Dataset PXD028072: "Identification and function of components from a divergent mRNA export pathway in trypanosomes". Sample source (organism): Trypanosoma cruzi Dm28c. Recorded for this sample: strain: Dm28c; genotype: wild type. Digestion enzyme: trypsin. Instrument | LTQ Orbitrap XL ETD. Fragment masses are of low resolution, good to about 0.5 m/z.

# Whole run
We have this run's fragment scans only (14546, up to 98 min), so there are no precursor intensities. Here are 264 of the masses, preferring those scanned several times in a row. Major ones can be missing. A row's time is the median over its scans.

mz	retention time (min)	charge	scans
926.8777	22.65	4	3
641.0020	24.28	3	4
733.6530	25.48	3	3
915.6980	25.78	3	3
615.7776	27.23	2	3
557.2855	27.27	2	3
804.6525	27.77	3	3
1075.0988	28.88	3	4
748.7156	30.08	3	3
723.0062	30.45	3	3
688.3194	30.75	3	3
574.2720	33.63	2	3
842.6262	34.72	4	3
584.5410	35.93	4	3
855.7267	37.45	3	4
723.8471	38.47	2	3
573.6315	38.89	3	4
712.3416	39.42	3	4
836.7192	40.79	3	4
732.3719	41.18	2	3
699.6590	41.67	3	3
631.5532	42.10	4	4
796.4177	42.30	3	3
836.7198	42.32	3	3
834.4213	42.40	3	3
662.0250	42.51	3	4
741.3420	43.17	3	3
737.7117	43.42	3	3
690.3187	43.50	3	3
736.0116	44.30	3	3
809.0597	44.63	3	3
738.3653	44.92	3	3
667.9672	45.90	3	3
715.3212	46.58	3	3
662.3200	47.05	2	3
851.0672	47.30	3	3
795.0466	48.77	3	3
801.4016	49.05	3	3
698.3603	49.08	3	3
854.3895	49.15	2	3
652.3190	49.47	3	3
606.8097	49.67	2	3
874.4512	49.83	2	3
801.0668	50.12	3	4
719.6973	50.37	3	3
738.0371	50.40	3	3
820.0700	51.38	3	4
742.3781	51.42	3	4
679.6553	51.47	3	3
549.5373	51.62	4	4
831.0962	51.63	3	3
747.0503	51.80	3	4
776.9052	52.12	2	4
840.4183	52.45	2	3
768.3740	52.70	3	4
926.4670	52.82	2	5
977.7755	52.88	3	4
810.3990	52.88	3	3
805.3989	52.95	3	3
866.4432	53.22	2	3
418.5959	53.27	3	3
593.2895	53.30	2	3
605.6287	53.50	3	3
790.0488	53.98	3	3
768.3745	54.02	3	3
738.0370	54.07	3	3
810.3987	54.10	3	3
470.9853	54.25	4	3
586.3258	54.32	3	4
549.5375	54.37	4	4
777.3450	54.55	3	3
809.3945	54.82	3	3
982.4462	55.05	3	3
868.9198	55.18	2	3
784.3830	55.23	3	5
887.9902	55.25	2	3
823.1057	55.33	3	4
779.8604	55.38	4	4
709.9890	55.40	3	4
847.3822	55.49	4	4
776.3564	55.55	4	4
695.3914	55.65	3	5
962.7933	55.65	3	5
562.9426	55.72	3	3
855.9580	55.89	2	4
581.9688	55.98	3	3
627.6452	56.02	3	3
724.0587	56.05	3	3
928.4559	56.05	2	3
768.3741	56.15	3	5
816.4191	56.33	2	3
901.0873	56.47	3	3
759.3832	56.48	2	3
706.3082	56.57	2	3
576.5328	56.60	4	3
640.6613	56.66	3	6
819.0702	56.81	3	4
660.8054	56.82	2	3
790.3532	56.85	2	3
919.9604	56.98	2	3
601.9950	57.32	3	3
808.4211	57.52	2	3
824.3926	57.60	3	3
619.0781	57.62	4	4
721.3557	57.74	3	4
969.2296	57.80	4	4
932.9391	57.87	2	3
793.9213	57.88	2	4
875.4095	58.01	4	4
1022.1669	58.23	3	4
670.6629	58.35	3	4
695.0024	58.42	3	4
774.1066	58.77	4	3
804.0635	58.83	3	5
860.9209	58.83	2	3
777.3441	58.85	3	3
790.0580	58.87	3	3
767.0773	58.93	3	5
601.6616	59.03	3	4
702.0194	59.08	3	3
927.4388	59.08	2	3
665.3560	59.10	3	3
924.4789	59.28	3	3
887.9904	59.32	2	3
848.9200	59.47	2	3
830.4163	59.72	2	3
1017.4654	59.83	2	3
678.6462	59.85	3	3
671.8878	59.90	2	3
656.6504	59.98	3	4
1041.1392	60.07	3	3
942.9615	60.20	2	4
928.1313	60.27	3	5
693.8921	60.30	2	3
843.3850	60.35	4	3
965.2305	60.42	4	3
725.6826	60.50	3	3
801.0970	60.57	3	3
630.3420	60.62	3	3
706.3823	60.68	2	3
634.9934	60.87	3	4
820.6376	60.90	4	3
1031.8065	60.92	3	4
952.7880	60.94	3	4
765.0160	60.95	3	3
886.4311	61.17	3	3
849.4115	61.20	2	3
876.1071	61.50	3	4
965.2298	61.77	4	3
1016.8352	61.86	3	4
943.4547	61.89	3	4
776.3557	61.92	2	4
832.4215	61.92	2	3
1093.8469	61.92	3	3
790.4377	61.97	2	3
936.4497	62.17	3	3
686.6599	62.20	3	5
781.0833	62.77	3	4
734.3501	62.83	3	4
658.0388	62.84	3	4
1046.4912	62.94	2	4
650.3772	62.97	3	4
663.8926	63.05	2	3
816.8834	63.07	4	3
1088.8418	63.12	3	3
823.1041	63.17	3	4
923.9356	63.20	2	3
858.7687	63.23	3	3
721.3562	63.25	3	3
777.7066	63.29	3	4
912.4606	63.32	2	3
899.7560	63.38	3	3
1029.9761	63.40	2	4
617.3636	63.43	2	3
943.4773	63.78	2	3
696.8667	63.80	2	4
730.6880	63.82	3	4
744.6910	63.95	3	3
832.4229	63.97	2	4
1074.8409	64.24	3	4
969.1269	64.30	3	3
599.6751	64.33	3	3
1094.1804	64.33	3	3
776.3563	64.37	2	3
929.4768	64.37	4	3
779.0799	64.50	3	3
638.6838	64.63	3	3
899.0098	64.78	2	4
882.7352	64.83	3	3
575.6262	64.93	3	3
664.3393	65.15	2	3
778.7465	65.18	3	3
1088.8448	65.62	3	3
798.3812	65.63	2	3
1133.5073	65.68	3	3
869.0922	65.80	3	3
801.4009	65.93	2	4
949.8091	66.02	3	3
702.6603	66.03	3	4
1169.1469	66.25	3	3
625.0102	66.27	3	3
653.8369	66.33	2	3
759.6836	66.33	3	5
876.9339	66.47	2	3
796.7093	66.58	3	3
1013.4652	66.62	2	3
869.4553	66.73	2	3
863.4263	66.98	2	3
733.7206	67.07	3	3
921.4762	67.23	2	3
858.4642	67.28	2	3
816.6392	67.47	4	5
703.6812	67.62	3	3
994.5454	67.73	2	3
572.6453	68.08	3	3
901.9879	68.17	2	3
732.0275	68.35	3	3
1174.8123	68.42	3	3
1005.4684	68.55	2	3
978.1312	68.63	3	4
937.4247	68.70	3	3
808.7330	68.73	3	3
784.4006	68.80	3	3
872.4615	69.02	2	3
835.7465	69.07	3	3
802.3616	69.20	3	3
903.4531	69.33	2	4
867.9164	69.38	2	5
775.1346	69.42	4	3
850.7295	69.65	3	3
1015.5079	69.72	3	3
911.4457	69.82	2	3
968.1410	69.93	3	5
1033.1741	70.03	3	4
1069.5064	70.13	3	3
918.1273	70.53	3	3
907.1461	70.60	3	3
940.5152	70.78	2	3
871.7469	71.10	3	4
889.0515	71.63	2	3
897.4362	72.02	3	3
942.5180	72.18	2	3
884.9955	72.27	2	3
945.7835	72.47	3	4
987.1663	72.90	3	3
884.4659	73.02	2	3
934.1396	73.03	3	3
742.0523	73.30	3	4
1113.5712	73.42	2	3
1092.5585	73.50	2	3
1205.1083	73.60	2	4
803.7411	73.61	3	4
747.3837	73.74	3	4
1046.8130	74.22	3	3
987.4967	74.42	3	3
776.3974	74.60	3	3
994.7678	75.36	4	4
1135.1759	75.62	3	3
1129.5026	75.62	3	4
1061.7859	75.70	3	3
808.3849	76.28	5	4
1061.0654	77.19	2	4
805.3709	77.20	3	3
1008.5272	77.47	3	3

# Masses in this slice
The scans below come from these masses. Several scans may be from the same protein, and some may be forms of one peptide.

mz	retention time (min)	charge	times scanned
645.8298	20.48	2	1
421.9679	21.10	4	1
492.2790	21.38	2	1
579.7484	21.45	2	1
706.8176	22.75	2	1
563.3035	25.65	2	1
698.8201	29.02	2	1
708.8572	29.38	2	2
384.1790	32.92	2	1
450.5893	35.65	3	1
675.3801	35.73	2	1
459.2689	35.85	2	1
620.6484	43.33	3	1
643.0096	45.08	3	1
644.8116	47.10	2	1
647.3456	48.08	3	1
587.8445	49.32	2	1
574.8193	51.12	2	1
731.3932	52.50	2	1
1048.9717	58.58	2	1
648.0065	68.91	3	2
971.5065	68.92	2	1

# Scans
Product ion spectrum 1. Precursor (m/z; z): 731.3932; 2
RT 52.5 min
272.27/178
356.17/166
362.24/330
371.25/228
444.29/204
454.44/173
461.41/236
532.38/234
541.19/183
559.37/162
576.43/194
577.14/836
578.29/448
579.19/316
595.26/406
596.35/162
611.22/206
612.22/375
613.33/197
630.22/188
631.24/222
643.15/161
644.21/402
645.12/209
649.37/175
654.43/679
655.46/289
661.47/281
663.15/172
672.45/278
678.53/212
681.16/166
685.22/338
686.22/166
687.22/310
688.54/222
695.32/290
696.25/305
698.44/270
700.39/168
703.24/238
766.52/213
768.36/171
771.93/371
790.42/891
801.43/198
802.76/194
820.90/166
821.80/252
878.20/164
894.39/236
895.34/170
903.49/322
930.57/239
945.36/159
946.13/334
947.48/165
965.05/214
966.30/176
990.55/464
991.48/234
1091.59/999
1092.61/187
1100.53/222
Ranked matches:
1. SLAVTSIEEAVGASK	0.99
Source protein: Carbamoyl phosphate synthase arginine-specific large chain (C4B63_31g226, A0A2V2VB15)
Fragment matches: b(3) (272.27), y(4) (362.24), b(4) (371.25), a(5) or y(5)-NH3 (444.29), y(5) (461.41), y(6) (532.38), b(6) (559.37), b(7)-H2O (654.43), b(7)-H2O isotope (655.46), y(7) (661.47), b(7) (672.45), y(8) (790.42), b(8) (801.43), y(9) (903.49), b(9) (930.57), y(10) (990.55), y(10) isotope (991.48), y(11) (1091.59), y(11) isotope (1092.61), b(11) (1100.53)

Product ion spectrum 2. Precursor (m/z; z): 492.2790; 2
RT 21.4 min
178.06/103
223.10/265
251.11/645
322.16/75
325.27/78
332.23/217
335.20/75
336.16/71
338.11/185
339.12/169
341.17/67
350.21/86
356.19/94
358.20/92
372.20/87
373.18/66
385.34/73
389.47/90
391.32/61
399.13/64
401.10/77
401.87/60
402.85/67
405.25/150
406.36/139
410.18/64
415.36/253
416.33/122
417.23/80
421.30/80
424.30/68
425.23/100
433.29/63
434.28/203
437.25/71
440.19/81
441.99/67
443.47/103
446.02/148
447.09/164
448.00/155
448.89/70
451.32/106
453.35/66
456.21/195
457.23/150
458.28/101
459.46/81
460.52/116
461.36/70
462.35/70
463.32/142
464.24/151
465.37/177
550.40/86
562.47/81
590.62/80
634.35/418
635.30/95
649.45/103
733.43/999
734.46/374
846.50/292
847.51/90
Ranked matches:
1. HLVAEVSTK	0.99
Source protein: Carbamoyl phosphate synthase arginine-specific large chain (C4B63_31g226, A0A2V2VB15)
Fragment matches: a(2) (223.10), b(2) (251.11), a(3) (322.16), b(3)-H2O (332.23), y(3) (335.20), b(3) (350.21), b(4) (421.30), y(4) (434.28), b(5) (550.40), y(6) (634.35), y(6) isotope (635.30), b(6) (649.45), y(7) (733.43), y(7) isotope (734.46), y(8) (846.50), y(8) isotope (847.51)

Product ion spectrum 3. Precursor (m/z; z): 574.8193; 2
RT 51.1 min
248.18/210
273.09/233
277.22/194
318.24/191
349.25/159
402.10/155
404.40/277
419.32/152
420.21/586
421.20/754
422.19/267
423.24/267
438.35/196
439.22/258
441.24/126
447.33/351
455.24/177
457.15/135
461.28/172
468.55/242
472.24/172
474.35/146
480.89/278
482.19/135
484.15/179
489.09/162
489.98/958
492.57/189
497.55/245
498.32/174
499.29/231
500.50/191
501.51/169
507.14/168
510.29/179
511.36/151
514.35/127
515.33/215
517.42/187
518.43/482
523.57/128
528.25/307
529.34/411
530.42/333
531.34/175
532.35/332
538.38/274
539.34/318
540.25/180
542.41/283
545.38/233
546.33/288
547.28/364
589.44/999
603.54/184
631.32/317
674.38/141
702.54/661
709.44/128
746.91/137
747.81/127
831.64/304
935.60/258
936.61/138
Ranked matches:
1. GLFEIANGVTK	0.99
Source protein: Carbamoyl phosphate synthase arginine-specific large chain (C4B63_31g226, A0A2V2VB15)
Fragment matches: y(2) (248.18), b(3) (318.24), y(4) (404.40), a(4) (419.32), b(4) (447.33), y(9)²⁺ (489.98), y(5) (518.43), b(5)-H2O (542.41), y(6) (589.44), b(6) (631.32), y(7) (702.54), y(8) (831.64)

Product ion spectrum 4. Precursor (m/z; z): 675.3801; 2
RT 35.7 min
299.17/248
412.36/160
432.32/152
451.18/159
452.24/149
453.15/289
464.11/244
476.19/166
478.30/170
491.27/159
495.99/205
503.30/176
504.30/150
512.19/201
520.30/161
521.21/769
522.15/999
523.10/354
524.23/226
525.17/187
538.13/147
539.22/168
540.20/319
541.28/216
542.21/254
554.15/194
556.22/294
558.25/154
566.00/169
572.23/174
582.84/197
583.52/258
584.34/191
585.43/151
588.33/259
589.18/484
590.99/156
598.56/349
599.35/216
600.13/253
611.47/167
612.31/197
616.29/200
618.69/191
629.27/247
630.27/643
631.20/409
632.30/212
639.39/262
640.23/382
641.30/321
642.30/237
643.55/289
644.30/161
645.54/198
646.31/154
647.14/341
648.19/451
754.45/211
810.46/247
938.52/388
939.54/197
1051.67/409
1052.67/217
Ranked matches:
1. NALLQINEHVAK	0.98
Source protein: Carbamoyl phosphate synthase arginine-specific large chain (C4B63_31g226, A0A2V2VB15)
Fragment matches: b(3) (299.17), b(4) (412.36), b(5) (540.20), y(10)²⁺ (582.84), y(7) (810.46), y(8) (938.52), y(8) isotope (939.54), y(9) (1051.67), y(9) isotope (1052.67)

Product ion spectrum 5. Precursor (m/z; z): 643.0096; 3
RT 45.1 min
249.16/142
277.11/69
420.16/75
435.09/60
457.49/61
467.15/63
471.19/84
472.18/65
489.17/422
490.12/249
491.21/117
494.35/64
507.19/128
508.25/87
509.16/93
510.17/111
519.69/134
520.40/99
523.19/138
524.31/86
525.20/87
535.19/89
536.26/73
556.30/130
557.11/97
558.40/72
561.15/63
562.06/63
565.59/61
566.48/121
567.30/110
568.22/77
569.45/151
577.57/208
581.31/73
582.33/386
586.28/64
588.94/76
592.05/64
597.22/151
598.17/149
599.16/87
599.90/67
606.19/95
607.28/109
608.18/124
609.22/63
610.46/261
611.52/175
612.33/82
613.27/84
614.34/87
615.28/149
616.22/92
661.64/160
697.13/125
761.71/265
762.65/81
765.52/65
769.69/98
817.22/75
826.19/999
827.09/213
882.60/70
Ranked matches:
1. YLEEAALVSGEHPVVVSK	0.90
Source protein: Carbamoyl phosphate synthase arginine-specific large chain (C4B63_31g226, A0A2V2VB15)
Fragment matches: a(2) (249.16), b(2) (277.11), b(9)²⁺ (489.17), y(10)²⁺ (519.69), b(4) (535.19), y(11)²⁺ (569.45), b(5) (606.19), y(6)-H2O (610.46), y(13)²⁺ (661.64), y(14)²⁺ (697.13), y(15)²⁺ (761.71), y(7) (765.52), y(16)²⁺ (826.19)

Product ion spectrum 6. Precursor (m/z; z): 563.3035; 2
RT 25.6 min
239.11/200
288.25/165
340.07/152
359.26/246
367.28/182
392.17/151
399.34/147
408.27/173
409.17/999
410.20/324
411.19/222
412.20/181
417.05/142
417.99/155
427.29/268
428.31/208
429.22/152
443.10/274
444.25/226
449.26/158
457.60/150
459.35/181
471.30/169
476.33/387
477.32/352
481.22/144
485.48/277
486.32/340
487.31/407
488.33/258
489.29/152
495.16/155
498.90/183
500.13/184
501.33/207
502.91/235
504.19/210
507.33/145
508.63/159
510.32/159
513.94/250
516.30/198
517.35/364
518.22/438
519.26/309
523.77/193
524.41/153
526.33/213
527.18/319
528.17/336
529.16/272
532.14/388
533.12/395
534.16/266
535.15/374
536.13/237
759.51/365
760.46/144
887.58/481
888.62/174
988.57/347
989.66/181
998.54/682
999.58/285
Ranked matches:
1. HTQSALEAIR	0.99
Source protein: Carbamoyl phosphate synthase arginine-specific large chain (C4B63_31g226, A0A2V2VB15)
Fragment matches: b(2) (239.11), y(2) (288.25), y(3) (359.26), b(3) (367.28), y(4)-NH3 (471.30), b(9)²⁺ (476.33), b(5)-H2O (507.33), y(7) (759.51), y(7) isotope (760.46), y(8) (887.58), y(8) isotope (888.62), y(9) (988.57), y(9) isotope (989.66)

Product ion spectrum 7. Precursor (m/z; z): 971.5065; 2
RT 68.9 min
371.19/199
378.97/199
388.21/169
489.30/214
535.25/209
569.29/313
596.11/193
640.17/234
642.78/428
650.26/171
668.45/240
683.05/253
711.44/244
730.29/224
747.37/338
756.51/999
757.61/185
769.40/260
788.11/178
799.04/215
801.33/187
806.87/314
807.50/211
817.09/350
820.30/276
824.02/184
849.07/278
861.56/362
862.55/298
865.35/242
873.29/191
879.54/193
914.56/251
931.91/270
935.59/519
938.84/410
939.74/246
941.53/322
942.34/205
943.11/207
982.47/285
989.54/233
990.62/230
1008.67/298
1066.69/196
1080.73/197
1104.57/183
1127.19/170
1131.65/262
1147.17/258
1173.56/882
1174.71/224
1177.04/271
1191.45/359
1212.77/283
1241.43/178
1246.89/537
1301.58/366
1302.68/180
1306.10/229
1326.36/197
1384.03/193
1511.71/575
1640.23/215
Ranked matches:
1. TEVTPLQALQMANEIAGR	0.90
Source protein: Carbamoyl phosphate synthase arginine-specific large chain (C4B63_31g226, A0A2V2VB15)
Fragment matches: y(7) (730.29), y(14)²⁺ (756.51), b(7) (769.40), y(15)²⁺ (806.87), y(8) (861.56), b(9)-H2O (935.59), y(9) (989.54), y(11) (1173.56), y(11) isotope (1174.71), b(11) (1212.77), y(12) (1301.58), y(12) isotope (1302.68), y(14) (1511.71)

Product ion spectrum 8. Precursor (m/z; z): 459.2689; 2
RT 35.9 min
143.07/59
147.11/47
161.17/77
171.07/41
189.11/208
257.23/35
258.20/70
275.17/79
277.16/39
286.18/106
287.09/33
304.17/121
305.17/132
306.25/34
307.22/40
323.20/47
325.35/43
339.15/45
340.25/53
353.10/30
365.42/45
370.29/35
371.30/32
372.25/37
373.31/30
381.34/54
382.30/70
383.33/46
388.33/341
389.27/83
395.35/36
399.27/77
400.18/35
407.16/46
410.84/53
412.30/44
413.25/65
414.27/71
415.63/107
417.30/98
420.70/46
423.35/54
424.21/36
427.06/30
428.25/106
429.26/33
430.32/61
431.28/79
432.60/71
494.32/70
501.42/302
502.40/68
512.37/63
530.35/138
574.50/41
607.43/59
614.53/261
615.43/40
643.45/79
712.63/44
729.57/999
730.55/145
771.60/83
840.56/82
Ranked matches:
1. STDLLLQK	0.99
Source protein: Histone H3 (TCDM_14033, V5BEW0)
Fragment matches: y(1) (147.11), a(2) (161.17), b(2)-H2O (171.07), b(2) (189.11), y(2)-H2O (257.23), y(2)-NH3 (258.20), y(2) (275.17), b(3)-H2O (286.18), b(3) (304.17), y(3)-H2O (370.29), y(3) (388.33), y(3) isotope (389.27), b(4)-H2O (399.27), b(4) (417.30), y(4) (501.42), b(5)-H2O (512.37), b(5) (530.35), y(5) (614.53), b(6) (643.45), y(6) (729.57), y(6) isotope (730.55), b(7) (771.60)

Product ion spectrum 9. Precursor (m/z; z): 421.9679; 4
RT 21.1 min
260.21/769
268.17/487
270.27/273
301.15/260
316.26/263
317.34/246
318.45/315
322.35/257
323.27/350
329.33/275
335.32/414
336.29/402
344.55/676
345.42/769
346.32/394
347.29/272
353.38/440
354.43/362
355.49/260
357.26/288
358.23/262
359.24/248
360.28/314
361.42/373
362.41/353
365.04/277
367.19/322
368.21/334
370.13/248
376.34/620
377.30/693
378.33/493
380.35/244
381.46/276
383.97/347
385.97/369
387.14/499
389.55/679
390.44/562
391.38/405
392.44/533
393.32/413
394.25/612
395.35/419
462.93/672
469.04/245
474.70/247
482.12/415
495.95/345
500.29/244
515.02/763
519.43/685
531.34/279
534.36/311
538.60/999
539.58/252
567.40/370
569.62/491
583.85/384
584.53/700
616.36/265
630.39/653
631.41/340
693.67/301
Ranked matches: no peptide assigned

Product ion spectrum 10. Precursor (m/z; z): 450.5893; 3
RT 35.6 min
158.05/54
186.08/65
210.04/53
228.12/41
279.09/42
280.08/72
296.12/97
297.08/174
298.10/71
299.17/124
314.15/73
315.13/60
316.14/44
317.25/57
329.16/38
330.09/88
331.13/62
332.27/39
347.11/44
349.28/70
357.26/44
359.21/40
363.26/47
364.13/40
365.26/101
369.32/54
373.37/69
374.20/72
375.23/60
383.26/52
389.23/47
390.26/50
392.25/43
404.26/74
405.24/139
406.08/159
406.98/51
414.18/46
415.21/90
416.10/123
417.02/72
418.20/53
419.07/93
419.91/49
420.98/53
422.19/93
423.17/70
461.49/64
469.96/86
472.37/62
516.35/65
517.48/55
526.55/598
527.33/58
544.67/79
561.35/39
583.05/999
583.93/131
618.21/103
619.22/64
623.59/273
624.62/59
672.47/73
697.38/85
Ranked matches:
1. NALLQINEHVAK	0.99
Source protein: Carbamoyl phosphate synthase arginine-specific large chain (C4B63_31g226, A0A2V2VB15)
Fragment matches: a(2) (158.05), b(2) (186.08), b(3) (299.17), y(3) (317.25), y(7)²⁺ (406.08), y(8)²⁺ (469.96), y(9)²⁺ (526.55), y(10)²⁺ (583.05), y(11)²⁺ (618.21), y(6) (697.38)

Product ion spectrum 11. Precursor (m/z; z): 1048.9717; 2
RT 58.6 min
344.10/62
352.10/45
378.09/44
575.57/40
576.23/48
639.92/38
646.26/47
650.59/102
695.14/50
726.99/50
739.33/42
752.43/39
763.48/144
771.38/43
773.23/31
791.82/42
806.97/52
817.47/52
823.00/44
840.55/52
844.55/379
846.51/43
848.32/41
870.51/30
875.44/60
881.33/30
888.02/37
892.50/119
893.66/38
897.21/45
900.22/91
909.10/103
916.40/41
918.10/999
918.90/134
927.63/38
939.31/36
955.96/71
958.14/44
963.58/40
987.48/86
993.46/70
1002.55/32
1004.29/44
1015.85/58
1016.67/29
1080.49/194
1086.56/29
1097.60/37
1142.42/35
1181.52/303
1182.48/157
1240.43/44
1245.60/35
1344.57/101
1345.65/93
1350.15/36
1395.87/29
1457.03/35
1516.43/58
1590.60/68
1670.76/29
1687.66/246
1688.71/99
Ranked matches:
1. YVFPDMYTSTELSDATEK	0.99
Source protein: 3,2-trans-enoyl-CoA isomerase (TCDM_03994, V5BHY9)
Fragment matches: y(6) (650.59), y(7) (763.48), y(15)²⁺ (844.55), y(8)-NH3 (875.44), y(8) (892.50), y(8) isotope (893.66), y(16)-H2O²⁺ (909.10), b(7) (916.40), y(16)²⁺ (918.10), y(9) (993.46), y(10) (1080.49), b(9)-H2O (1086.56), y(11) (1181.52), y(11) isotope (1182.48), y(12) (1344.57), y(12) isotope (1345.65), y(14) (1590.60), y(15)-NH3 (1670.76), y(15) (1687.66), y(15) isotope (1688.71)

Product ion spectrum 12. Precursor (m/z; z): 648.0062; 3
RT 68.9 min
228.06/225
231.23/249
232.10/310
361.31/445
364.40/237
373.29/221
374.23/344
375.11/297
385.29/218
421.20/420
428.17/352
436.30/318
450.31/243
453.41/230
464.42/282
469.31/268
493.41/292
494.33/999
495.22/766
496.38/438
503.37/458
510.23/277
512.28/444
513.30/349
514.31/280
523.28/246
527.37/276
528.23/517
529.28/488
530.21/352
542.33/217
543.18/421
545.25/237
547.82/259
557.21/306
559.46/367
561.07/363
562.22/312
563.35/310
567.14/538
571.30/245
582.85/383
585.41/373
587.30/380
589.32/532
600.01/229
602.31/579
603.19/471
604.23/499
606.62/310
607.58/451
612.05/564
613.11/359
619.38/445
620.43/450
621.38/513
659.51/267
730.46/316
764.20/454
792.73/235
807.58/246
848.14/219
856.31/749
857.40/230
Ranked matches:
1. TEVTPLQALQMANEIAGR	0.90
Source protein: Carbamoyl phosphate synthase arginine-specific large chain (C4B63_31g226, A0A2V2VB15)
Fragment matches: b(2) (231.23), y(2) (232.10), b(5)-H2O (510.23), y(5)-H2O (527.37), b(5) (528.23), y(5) (545.25), y(11)²⁺ (587.30), y(6) (659.51), y(7) (730.46), b(14)²⁺ (764.20), b(16)²⁺ or y(16)²⁺ (856.31)

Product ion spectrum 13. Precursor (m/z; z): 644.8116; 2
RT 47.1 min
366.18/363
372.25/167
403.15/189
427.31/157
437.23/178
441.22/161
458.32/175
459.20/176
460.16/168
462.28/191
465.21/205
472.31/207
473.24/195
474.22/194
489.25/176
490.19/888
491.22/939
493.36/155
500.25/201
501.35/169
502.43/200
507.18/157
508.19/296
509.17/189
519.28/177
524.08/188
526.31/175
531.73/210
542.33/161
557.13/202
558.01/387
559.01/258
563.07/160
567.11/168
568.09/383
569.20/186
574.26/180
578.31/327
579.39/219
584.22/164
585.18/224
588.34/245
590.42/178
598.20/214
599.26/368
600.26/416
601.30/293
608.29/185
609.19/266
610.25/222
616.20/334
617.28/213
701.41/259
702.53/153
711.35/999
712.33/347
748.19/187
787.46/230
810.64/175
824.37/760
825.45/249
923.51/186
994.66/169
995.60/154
Ranked matches:
1. MYAVLGC(+57.02)GVYR	0.99
Source protein: Carbamoyl phosphate synthase arginine-specific large chain (C4B63_31g226, A0A2V2VB15)
Fragment matches: b(3) (366.18), y(3) (437.23), b(4) (465.21), b(5) (578.31), y(6) (711.35), y(6) isotope (712.33), y(7) (824.37), y(7) isotope (825.45), y(8) (923.51), y(9) (994.66)

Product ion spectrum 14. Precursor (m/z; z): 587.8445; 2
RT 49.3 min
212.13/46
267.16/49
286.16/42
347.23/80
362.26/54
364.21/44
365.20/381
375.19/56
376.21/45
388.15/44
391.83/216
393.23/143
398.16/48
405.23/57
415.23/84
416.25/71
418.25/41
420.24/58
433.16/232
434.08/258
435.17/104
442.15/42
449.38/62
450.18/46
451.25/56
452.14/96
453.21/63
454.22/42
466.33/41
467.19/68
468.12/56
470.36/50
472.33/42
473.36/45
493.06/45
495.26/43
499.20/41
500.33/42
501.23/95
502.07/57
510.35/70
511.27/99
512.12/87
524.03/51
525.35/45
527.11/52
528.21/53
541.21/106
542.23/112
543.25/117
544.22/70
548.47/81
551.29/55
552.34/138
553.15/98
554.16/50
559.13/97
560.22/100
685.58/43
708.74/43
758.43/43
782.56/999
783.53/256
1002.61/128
Ranked matches:
1. ATGYPLALVAAK	0.99
Source protein: Carbamoyl phosphate synthase arginine-specific large chain (C4B63_31g226, A0A2V2VB15)
Fragment matches: b(3)-H2O (212.13), a(4) (365.20), b(4)-H2O (375.19), y(4) (388.15), y(8)²⁺ (391.83), b(4) (393.23), b(5)-H2O (472.33), y(5) (501.23), y(11)²⁺ (552.34), y(7) (685.58), y(8) (782.56), y(8) isotope (783.53), y(10) (1002.61)

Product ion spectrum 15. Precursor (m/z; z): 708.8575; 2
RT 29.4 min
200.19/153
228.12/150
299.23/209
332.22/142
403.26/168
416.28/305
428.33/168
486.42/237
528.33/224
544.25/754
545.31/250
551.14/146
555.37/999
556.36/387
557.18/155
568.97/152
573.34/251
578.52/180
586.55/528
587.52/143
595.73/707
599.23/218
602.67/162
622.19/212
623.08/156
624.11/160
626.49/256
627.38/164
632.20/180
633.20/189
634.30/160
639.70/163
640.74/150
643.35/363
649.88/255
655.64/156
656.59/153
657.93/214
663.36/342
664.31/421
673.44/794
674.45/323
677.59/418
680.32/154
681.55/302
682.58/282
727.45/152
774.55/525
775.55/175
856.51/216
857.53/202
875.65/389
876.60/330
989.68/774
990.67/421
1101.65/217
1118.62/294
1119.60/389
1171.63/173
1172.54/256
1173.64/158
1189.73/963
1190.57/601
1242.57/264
Ranked matches:
1. NIAENTTEQQLR	0.99
Source protein: RRM domain-containing protein (TCDM_05498, V5BN95)
Fragment matches: a(2) (200.19), b(2) (228.12), b(3) (299.23), y(3) (416.28), b(4) (428.33), y(4) (544.25), y(4) isotope (545.31), y(10)²⁺ (595.73), b(6)-NH3 (626.49), b(6) (643.35), y(5) (673.44), y(5) isotope (674.45), b(7)-NH3 (727.45), y(6) (774.55), y(6) isotope (775.55), b(8)-NH3 (856.51), y(7) (875.65), y(8) (989.68), y(8) isotope (990.67), y(9)-NH3 or a(10) (1101.65), y(9) (1118.62), y(10)-H2O (1171.63), y(10)-NH3 (1172.54), y(10)-NH3 isotope (1173.64), y(10) (1189.73), y(10) isotope (1190.57), b(11) (1242.57)

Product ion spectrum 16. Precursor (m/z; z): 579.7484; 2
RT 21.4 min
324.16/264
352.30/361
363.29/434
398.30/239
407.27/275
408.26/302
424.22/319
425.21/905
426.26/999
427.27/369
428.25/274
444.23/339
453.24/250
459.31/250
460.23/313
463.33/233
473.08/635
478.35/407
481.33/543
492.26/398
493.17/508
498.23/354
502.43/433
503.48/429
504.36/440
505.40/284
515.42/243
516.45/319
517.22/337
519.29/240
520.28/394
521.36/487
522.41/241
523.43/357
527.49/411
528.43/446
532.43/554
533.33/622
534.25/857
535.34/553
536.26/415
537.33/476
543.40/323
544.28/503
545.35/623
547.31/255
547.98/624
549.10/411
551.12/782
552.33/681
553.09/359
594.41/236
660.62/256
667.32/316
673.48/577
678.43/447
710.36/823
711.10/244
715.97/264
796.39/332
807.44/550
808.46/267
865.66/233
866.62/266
Ranked matches:
1. (+42.01)-GDHELSDSEK	0.98
Source protein: Eukaryotic peptide chain release factor subunit 1 (TCDM_04483, V5BGE7)
Fragment matches: a(3) (324.16), b(3) (352.30), y(3) (363.29), a(4) (453.24), b(4)-H2O (463.33), y(4) (478.35), b(4) (481.33), y(5)-H2O (547.31), b(5) (594.41), y(6) (678.43), b(7) (796.39), y(7) (807.44), y(7) isotope (808.46)

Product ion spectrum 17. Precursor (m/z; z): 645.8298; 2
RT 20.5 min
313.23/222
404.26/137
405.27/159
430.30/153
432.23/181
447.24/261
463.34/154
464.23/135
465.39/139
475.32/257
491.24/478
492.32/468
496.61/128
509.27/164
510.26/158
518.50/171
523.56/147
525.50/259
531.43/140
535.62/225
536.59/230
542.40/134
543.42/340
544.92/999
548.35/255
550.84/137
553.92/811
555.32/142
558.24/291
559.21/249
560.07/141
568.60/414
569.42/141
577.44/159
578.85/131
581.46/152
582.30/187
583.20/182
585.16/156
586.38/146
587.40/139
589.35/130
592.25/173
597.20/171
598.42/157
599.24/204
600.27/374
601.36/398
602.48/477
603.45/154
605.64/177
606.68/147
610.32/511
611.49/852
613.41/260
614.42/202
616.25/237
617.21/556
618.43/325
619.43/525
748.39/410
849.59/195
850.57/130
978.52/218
Ranked matches:
1. AIQETEATQTAK	0.99
Source protein: Paraflagellar rod component par4 (TCDM_07262, V5BJE7)
Fragment matches: b(3) (313.23), y(4)-NH3 (430.30), y(4) (447.24), b(5) (543.42), y(5) (548.35), y(10)²⁺ (553.92), y(11)²⁺ (610.32), y(6) (619.43), y(7) (748.39), y(8) (849.59), y(8) isotope (850.57), y(9) (978.52)

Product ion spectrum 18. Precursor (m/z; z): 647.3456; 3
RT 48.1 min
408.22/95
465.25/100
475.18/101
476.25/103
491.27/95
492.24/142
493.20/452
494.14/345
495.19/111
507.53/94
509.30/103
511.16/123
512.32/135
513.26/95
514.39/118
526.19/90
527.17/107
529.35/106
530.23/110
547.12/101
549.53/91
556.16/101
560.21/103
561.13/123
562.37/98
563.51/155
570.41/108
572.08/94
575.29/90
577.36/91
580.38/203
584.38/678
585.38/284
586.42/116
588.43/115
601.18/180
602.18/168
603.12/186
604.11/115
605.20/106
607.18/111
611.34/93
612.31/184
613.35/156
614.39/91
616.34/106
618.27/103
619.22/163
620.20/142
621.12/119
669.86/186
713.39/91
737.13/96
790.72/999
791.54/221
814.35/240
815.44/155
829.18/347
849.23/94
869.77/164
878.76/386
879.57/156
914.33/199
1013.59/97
Ranked matches:
1. LAVDYNHSLLTEPNVVR	0.70
Source protein: Carbamoyl phosphate synthase arginine-specific large chain (C4B63_31g226, A0A2V2VB15), if the peptide is right
Fragment matches: b(9)²⁺ (507.53), y(5) (584.38), y(5) isotope (585.38), y(6) (713.39), y(7) (814.35), y(7) isotope (815.44), y(14)²⁺ (829.18), y(15)²⁺ (878.76), b(9) (1013.59)

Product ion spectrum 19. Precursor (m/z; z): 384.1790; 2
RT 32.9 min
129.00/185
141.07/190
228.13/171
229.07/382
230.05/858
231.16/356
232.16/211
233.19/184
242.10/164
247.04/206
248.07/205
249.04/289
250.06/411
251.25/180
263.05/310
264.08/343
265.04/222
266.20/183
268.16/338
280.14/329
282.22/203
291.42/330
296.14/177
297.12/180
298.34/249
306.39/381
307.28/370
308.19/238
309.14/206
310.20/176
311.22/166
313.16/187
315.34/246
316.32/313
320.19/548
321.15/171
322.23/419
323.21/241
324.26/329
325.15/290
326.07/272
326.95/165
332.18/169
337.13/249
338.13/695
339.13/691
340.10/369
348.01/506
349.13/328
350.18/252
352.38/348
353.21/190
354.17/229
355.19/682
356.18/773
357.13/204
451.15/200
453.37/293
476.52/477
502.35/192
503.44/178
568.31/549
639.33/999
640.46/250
Ranked matches:
1. GAADMFR	0.80
Source protein: Carbamoyl phosphate synthase arginine-specific large chain (C4B63_31g226, A0A2V2VB15), if the peptide is right
Fragment matches: b(2) (129.00), b(4)-H2O (297.12), b(4) (315.34), y(5)²⁺ (320.19), y(2) (322.23), y(3) (453.37), y(4) (568.31), y(5) (639.33), y(5) isotope (640.46)

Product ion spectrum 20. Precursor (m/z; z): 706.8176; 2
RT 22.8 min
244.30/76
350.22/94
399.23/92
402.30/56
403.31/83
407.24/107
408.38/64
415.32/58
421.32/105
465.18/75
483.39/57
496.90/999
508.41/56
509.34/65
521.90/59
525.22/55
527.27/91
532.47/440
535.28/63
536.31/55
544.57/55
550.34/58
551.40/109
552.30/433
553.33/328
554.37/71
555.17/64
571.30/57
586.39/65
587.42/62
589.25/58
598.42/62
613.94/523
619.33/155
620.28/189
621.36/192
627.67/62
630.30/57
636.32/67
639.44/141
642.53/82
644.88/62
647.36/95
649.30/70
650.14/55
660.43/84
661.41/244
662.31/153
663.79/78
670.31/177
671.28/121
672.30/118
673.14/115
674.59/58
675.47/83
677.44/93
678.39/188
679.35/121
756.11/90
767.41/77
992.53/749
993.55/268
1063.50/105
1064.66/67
Ranked matches:
1. SVYAPQQC(+57.02)M(+15.99)NAK	0.99
Source protein: 3,2-trans-enoyl-CoA isomerase (TCDM_03994, V5BHY9)
Fragment matches: b(3) (350.22), b(4)-H2O (403.31), b(4) (421.32), y(8)²⁺ (496.90), y(9)²⁺ (532.47), y(10)²⁺ (613.94), y(5)-H2O (621.36), y(5) (639.44), y(6) (767.41), y(8) (992.53), y(8) isotope (993.55), y(9) (1063.50), y(9) isotope (1064.66)

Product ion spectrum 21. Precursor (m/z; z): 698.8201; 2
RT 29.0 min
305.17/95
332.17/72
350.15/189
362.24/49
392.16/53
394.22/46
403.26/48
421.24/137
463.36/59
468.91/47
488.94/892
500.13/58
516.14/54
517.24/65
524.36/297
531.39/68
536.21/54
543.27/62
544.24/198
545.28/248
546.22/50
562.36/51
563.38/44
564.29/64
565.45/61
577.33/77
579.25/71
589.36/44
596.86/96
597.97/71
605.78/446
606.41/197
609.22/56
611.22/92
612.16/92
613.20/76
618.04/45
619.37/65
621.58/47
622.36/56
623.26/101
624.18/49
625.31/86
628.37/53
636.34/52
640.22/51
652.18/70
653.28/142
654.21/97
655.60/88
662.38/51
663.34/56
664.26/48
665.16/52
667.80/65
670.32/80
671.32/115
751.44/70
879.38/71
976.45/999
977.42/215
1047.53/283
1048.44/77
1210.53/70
Against scan 20, this peptide measures about 15.99 Da lighter. Recurring here: scan 20's b(3) and b(4). Shifted by that mass, divided by the ion's charge: that scan's y(5) to 623.26, y(6) to 751.44, y(8) to 976.45, y(8)²⁺ to 488.94, y(9) to 1047.53.
Ranked matches:
1. SVYAPQQC(+57.02)MNAK	0.99
Source protein: 3,2-trans-enoyl-CoA isomerase (TCDM_03994, V5BHY9)
Fragment matches: b(3) (350.15), b(4)-H2O (403.26), b(4) (421.24), y(4) (463.36), y(8)²⁺ (488.94), y(9)²⁺ (524.36), y(10)²⁺ (605.78), y(5) (623.26), y(5) isotope (624.18), b(6)-H2O (628.37), y(11)²⁺ (655.60), y(6) (751.44), y(7) (879.38), y(8) (976.45), y(8) isotope (977.42), y(9) (1047.53), y(10) (1210.53)

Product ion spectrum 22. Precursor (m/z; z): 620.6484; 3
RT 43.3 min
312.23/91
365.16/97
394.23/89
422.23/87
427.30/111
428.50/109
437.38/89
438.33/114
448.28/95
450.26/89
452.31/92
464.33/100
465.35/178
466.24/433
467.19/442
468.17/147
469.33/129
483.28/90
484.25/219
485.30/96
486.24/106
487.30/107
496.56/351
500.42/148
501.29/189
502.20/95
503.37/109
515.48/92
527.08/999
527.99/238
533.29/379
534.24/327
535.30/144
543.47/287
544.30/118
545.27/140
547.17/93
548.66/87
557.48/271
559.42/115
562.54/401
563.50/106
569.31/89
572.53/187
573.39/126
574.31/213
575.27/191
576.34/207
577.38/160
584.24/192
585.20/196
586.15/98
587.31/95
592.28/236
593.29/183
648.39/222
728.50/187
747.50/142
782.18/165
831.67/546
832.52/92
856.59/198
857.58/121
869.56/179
Ranked matches:
1. VVVNDKDVPFVDPNM(+15.99)R	0.99
Source protein: Carbamoyl phosphate synthase arginine-specific large chain (C4B63_31g226, A0A2V2VB15)
Fragment matches: y(8)²⁺ (496.56), y(4) (533.29), b(10)²⁺ (557.48), y(5) (648.39), y(6) (747.50), y(13)²⁺ (782.18), y(14)²⁺ (831.67), b(8) (869.56)

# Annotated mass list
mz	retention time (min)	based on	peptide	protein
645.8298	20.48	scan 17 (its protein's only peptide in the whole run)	AIQETEATQTAK	Paraflagellar rod component par4 (V5BJE7) (rests on one peptide)
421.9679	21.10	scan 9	not assigned	-
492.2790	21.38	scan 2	HLVAEVSTK	Carbamoyl phosphate synthase arginine-specific large chain (A0A2V2VB15)
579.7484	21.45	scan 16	(+42.01)-GDHELSDSEK	Eukaryotic peptide chain release factor subunit 1 (V5BGE7)
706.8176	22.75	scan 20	SVYAPQQC(+57.02)M(+15.99)NAK	3,2-trans-enoyl-CoA isomerase (V5BHY9)
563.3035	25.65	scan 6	HTQSALEAIR	Carbamoyl phosphate synthase arginine-specific large chain (A0A2V2VB15)
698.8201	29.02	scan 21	SVYAPQQC(+57.02)MNAK	3,2-trans-enoyl-CoA isomerase (V5BHY9)
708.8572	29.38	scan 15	NIAENTTEQQLR	RRM domain-containing protein (V5BN95)
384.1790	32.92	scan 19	GAADMFR (uncertain)	Carbamoyl phosphate synthase arginine-specific large chain (A0A2V2VB15), if the peptide is right
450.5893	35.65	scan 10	NALLQINEHVAK	Carbamoyl phosphate synthase arginine-specific large chain (A0A2V2VB15)
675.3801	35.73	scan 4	NALLQINEHVAK	Carbamoyl phosphate synthase arginine-specific large chain (A0A2V2VB15)
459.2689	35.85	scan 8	STDLLLQK	Histone H3 (V5BEW0)
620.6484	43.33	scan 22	VVVNDKDVPFVDPNM(+15.99)R	Carbamoyl phosphate synthase arginine-specific large chain (A0A2V2VB15)
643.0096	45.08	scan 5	YLEEAALVSGEHPVVVSK	Carbamoyl phosphate synthase arginine-specific large chain (A0A2V2VB15)
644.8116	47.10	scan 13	MYAVLGC(+57.02)GVYR	Carbamoyl phosphate synthase arginine-specific large chain (A0A2V2VB15)
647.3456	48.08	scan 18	LAVDYNHSLLTEPNVVR (uncertain)	Carbamoyl phosphate synthase arginine-specific large chain (A0A2V2VB15), if the peptide is right
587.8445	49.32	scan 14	ATGYPLALVAAK	Carbamoyl phosphate synthase arginine-specific large chain (A0A2V2VB15)
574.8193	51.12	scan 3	GLFEIANGVTK	Carbamoyl phosphate synthase arginine-specific large chain (A0A2V2VB15)
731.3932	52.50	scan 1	SLAVTSIEEAVGASK	Carbamoyl phosphate synthase arginine-specific large chain (A0A2V2VB15)
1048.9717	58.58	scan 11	YVFPDMYTSTELSDATEK	3,2-trans-enoyl-CoA isomerase (V5BHY9)
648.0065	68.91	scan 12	TEVTPLQALQMANEIAGR	Carbamoyl phosphate synthase arginine-specific large chain (A0A2V2VB15)
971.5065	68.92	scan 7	TEVTPLQALQMANEIAGR	Carbamoyl phosphate synthase arginine-specific large chain (A0A2V2VB15)

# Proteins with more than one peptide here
- Scans 1, 2, 3, 4, 5, 6, 7, 10, 12, 13, 14 and 22: 10 peptides of Carbamoyl phosphate synthase arginine-specific large chain (C4B63_31g226, A0A2V2VB15). These scans cover residues 146-170, 500-526, 677-688, 694-704, 925-935, 1101-1118, 1686-1703 and 1765-1774 of its 1834 residues. Scans 18 and 19 may belong here too.
- Scans 11, 20 and 21: 2 peptides of 3,2-trans-enoyl-CoA isomerase (TCDM_03994, V5BHY9). These scans cover residues 121-132 and 189-206 of its 278 residues.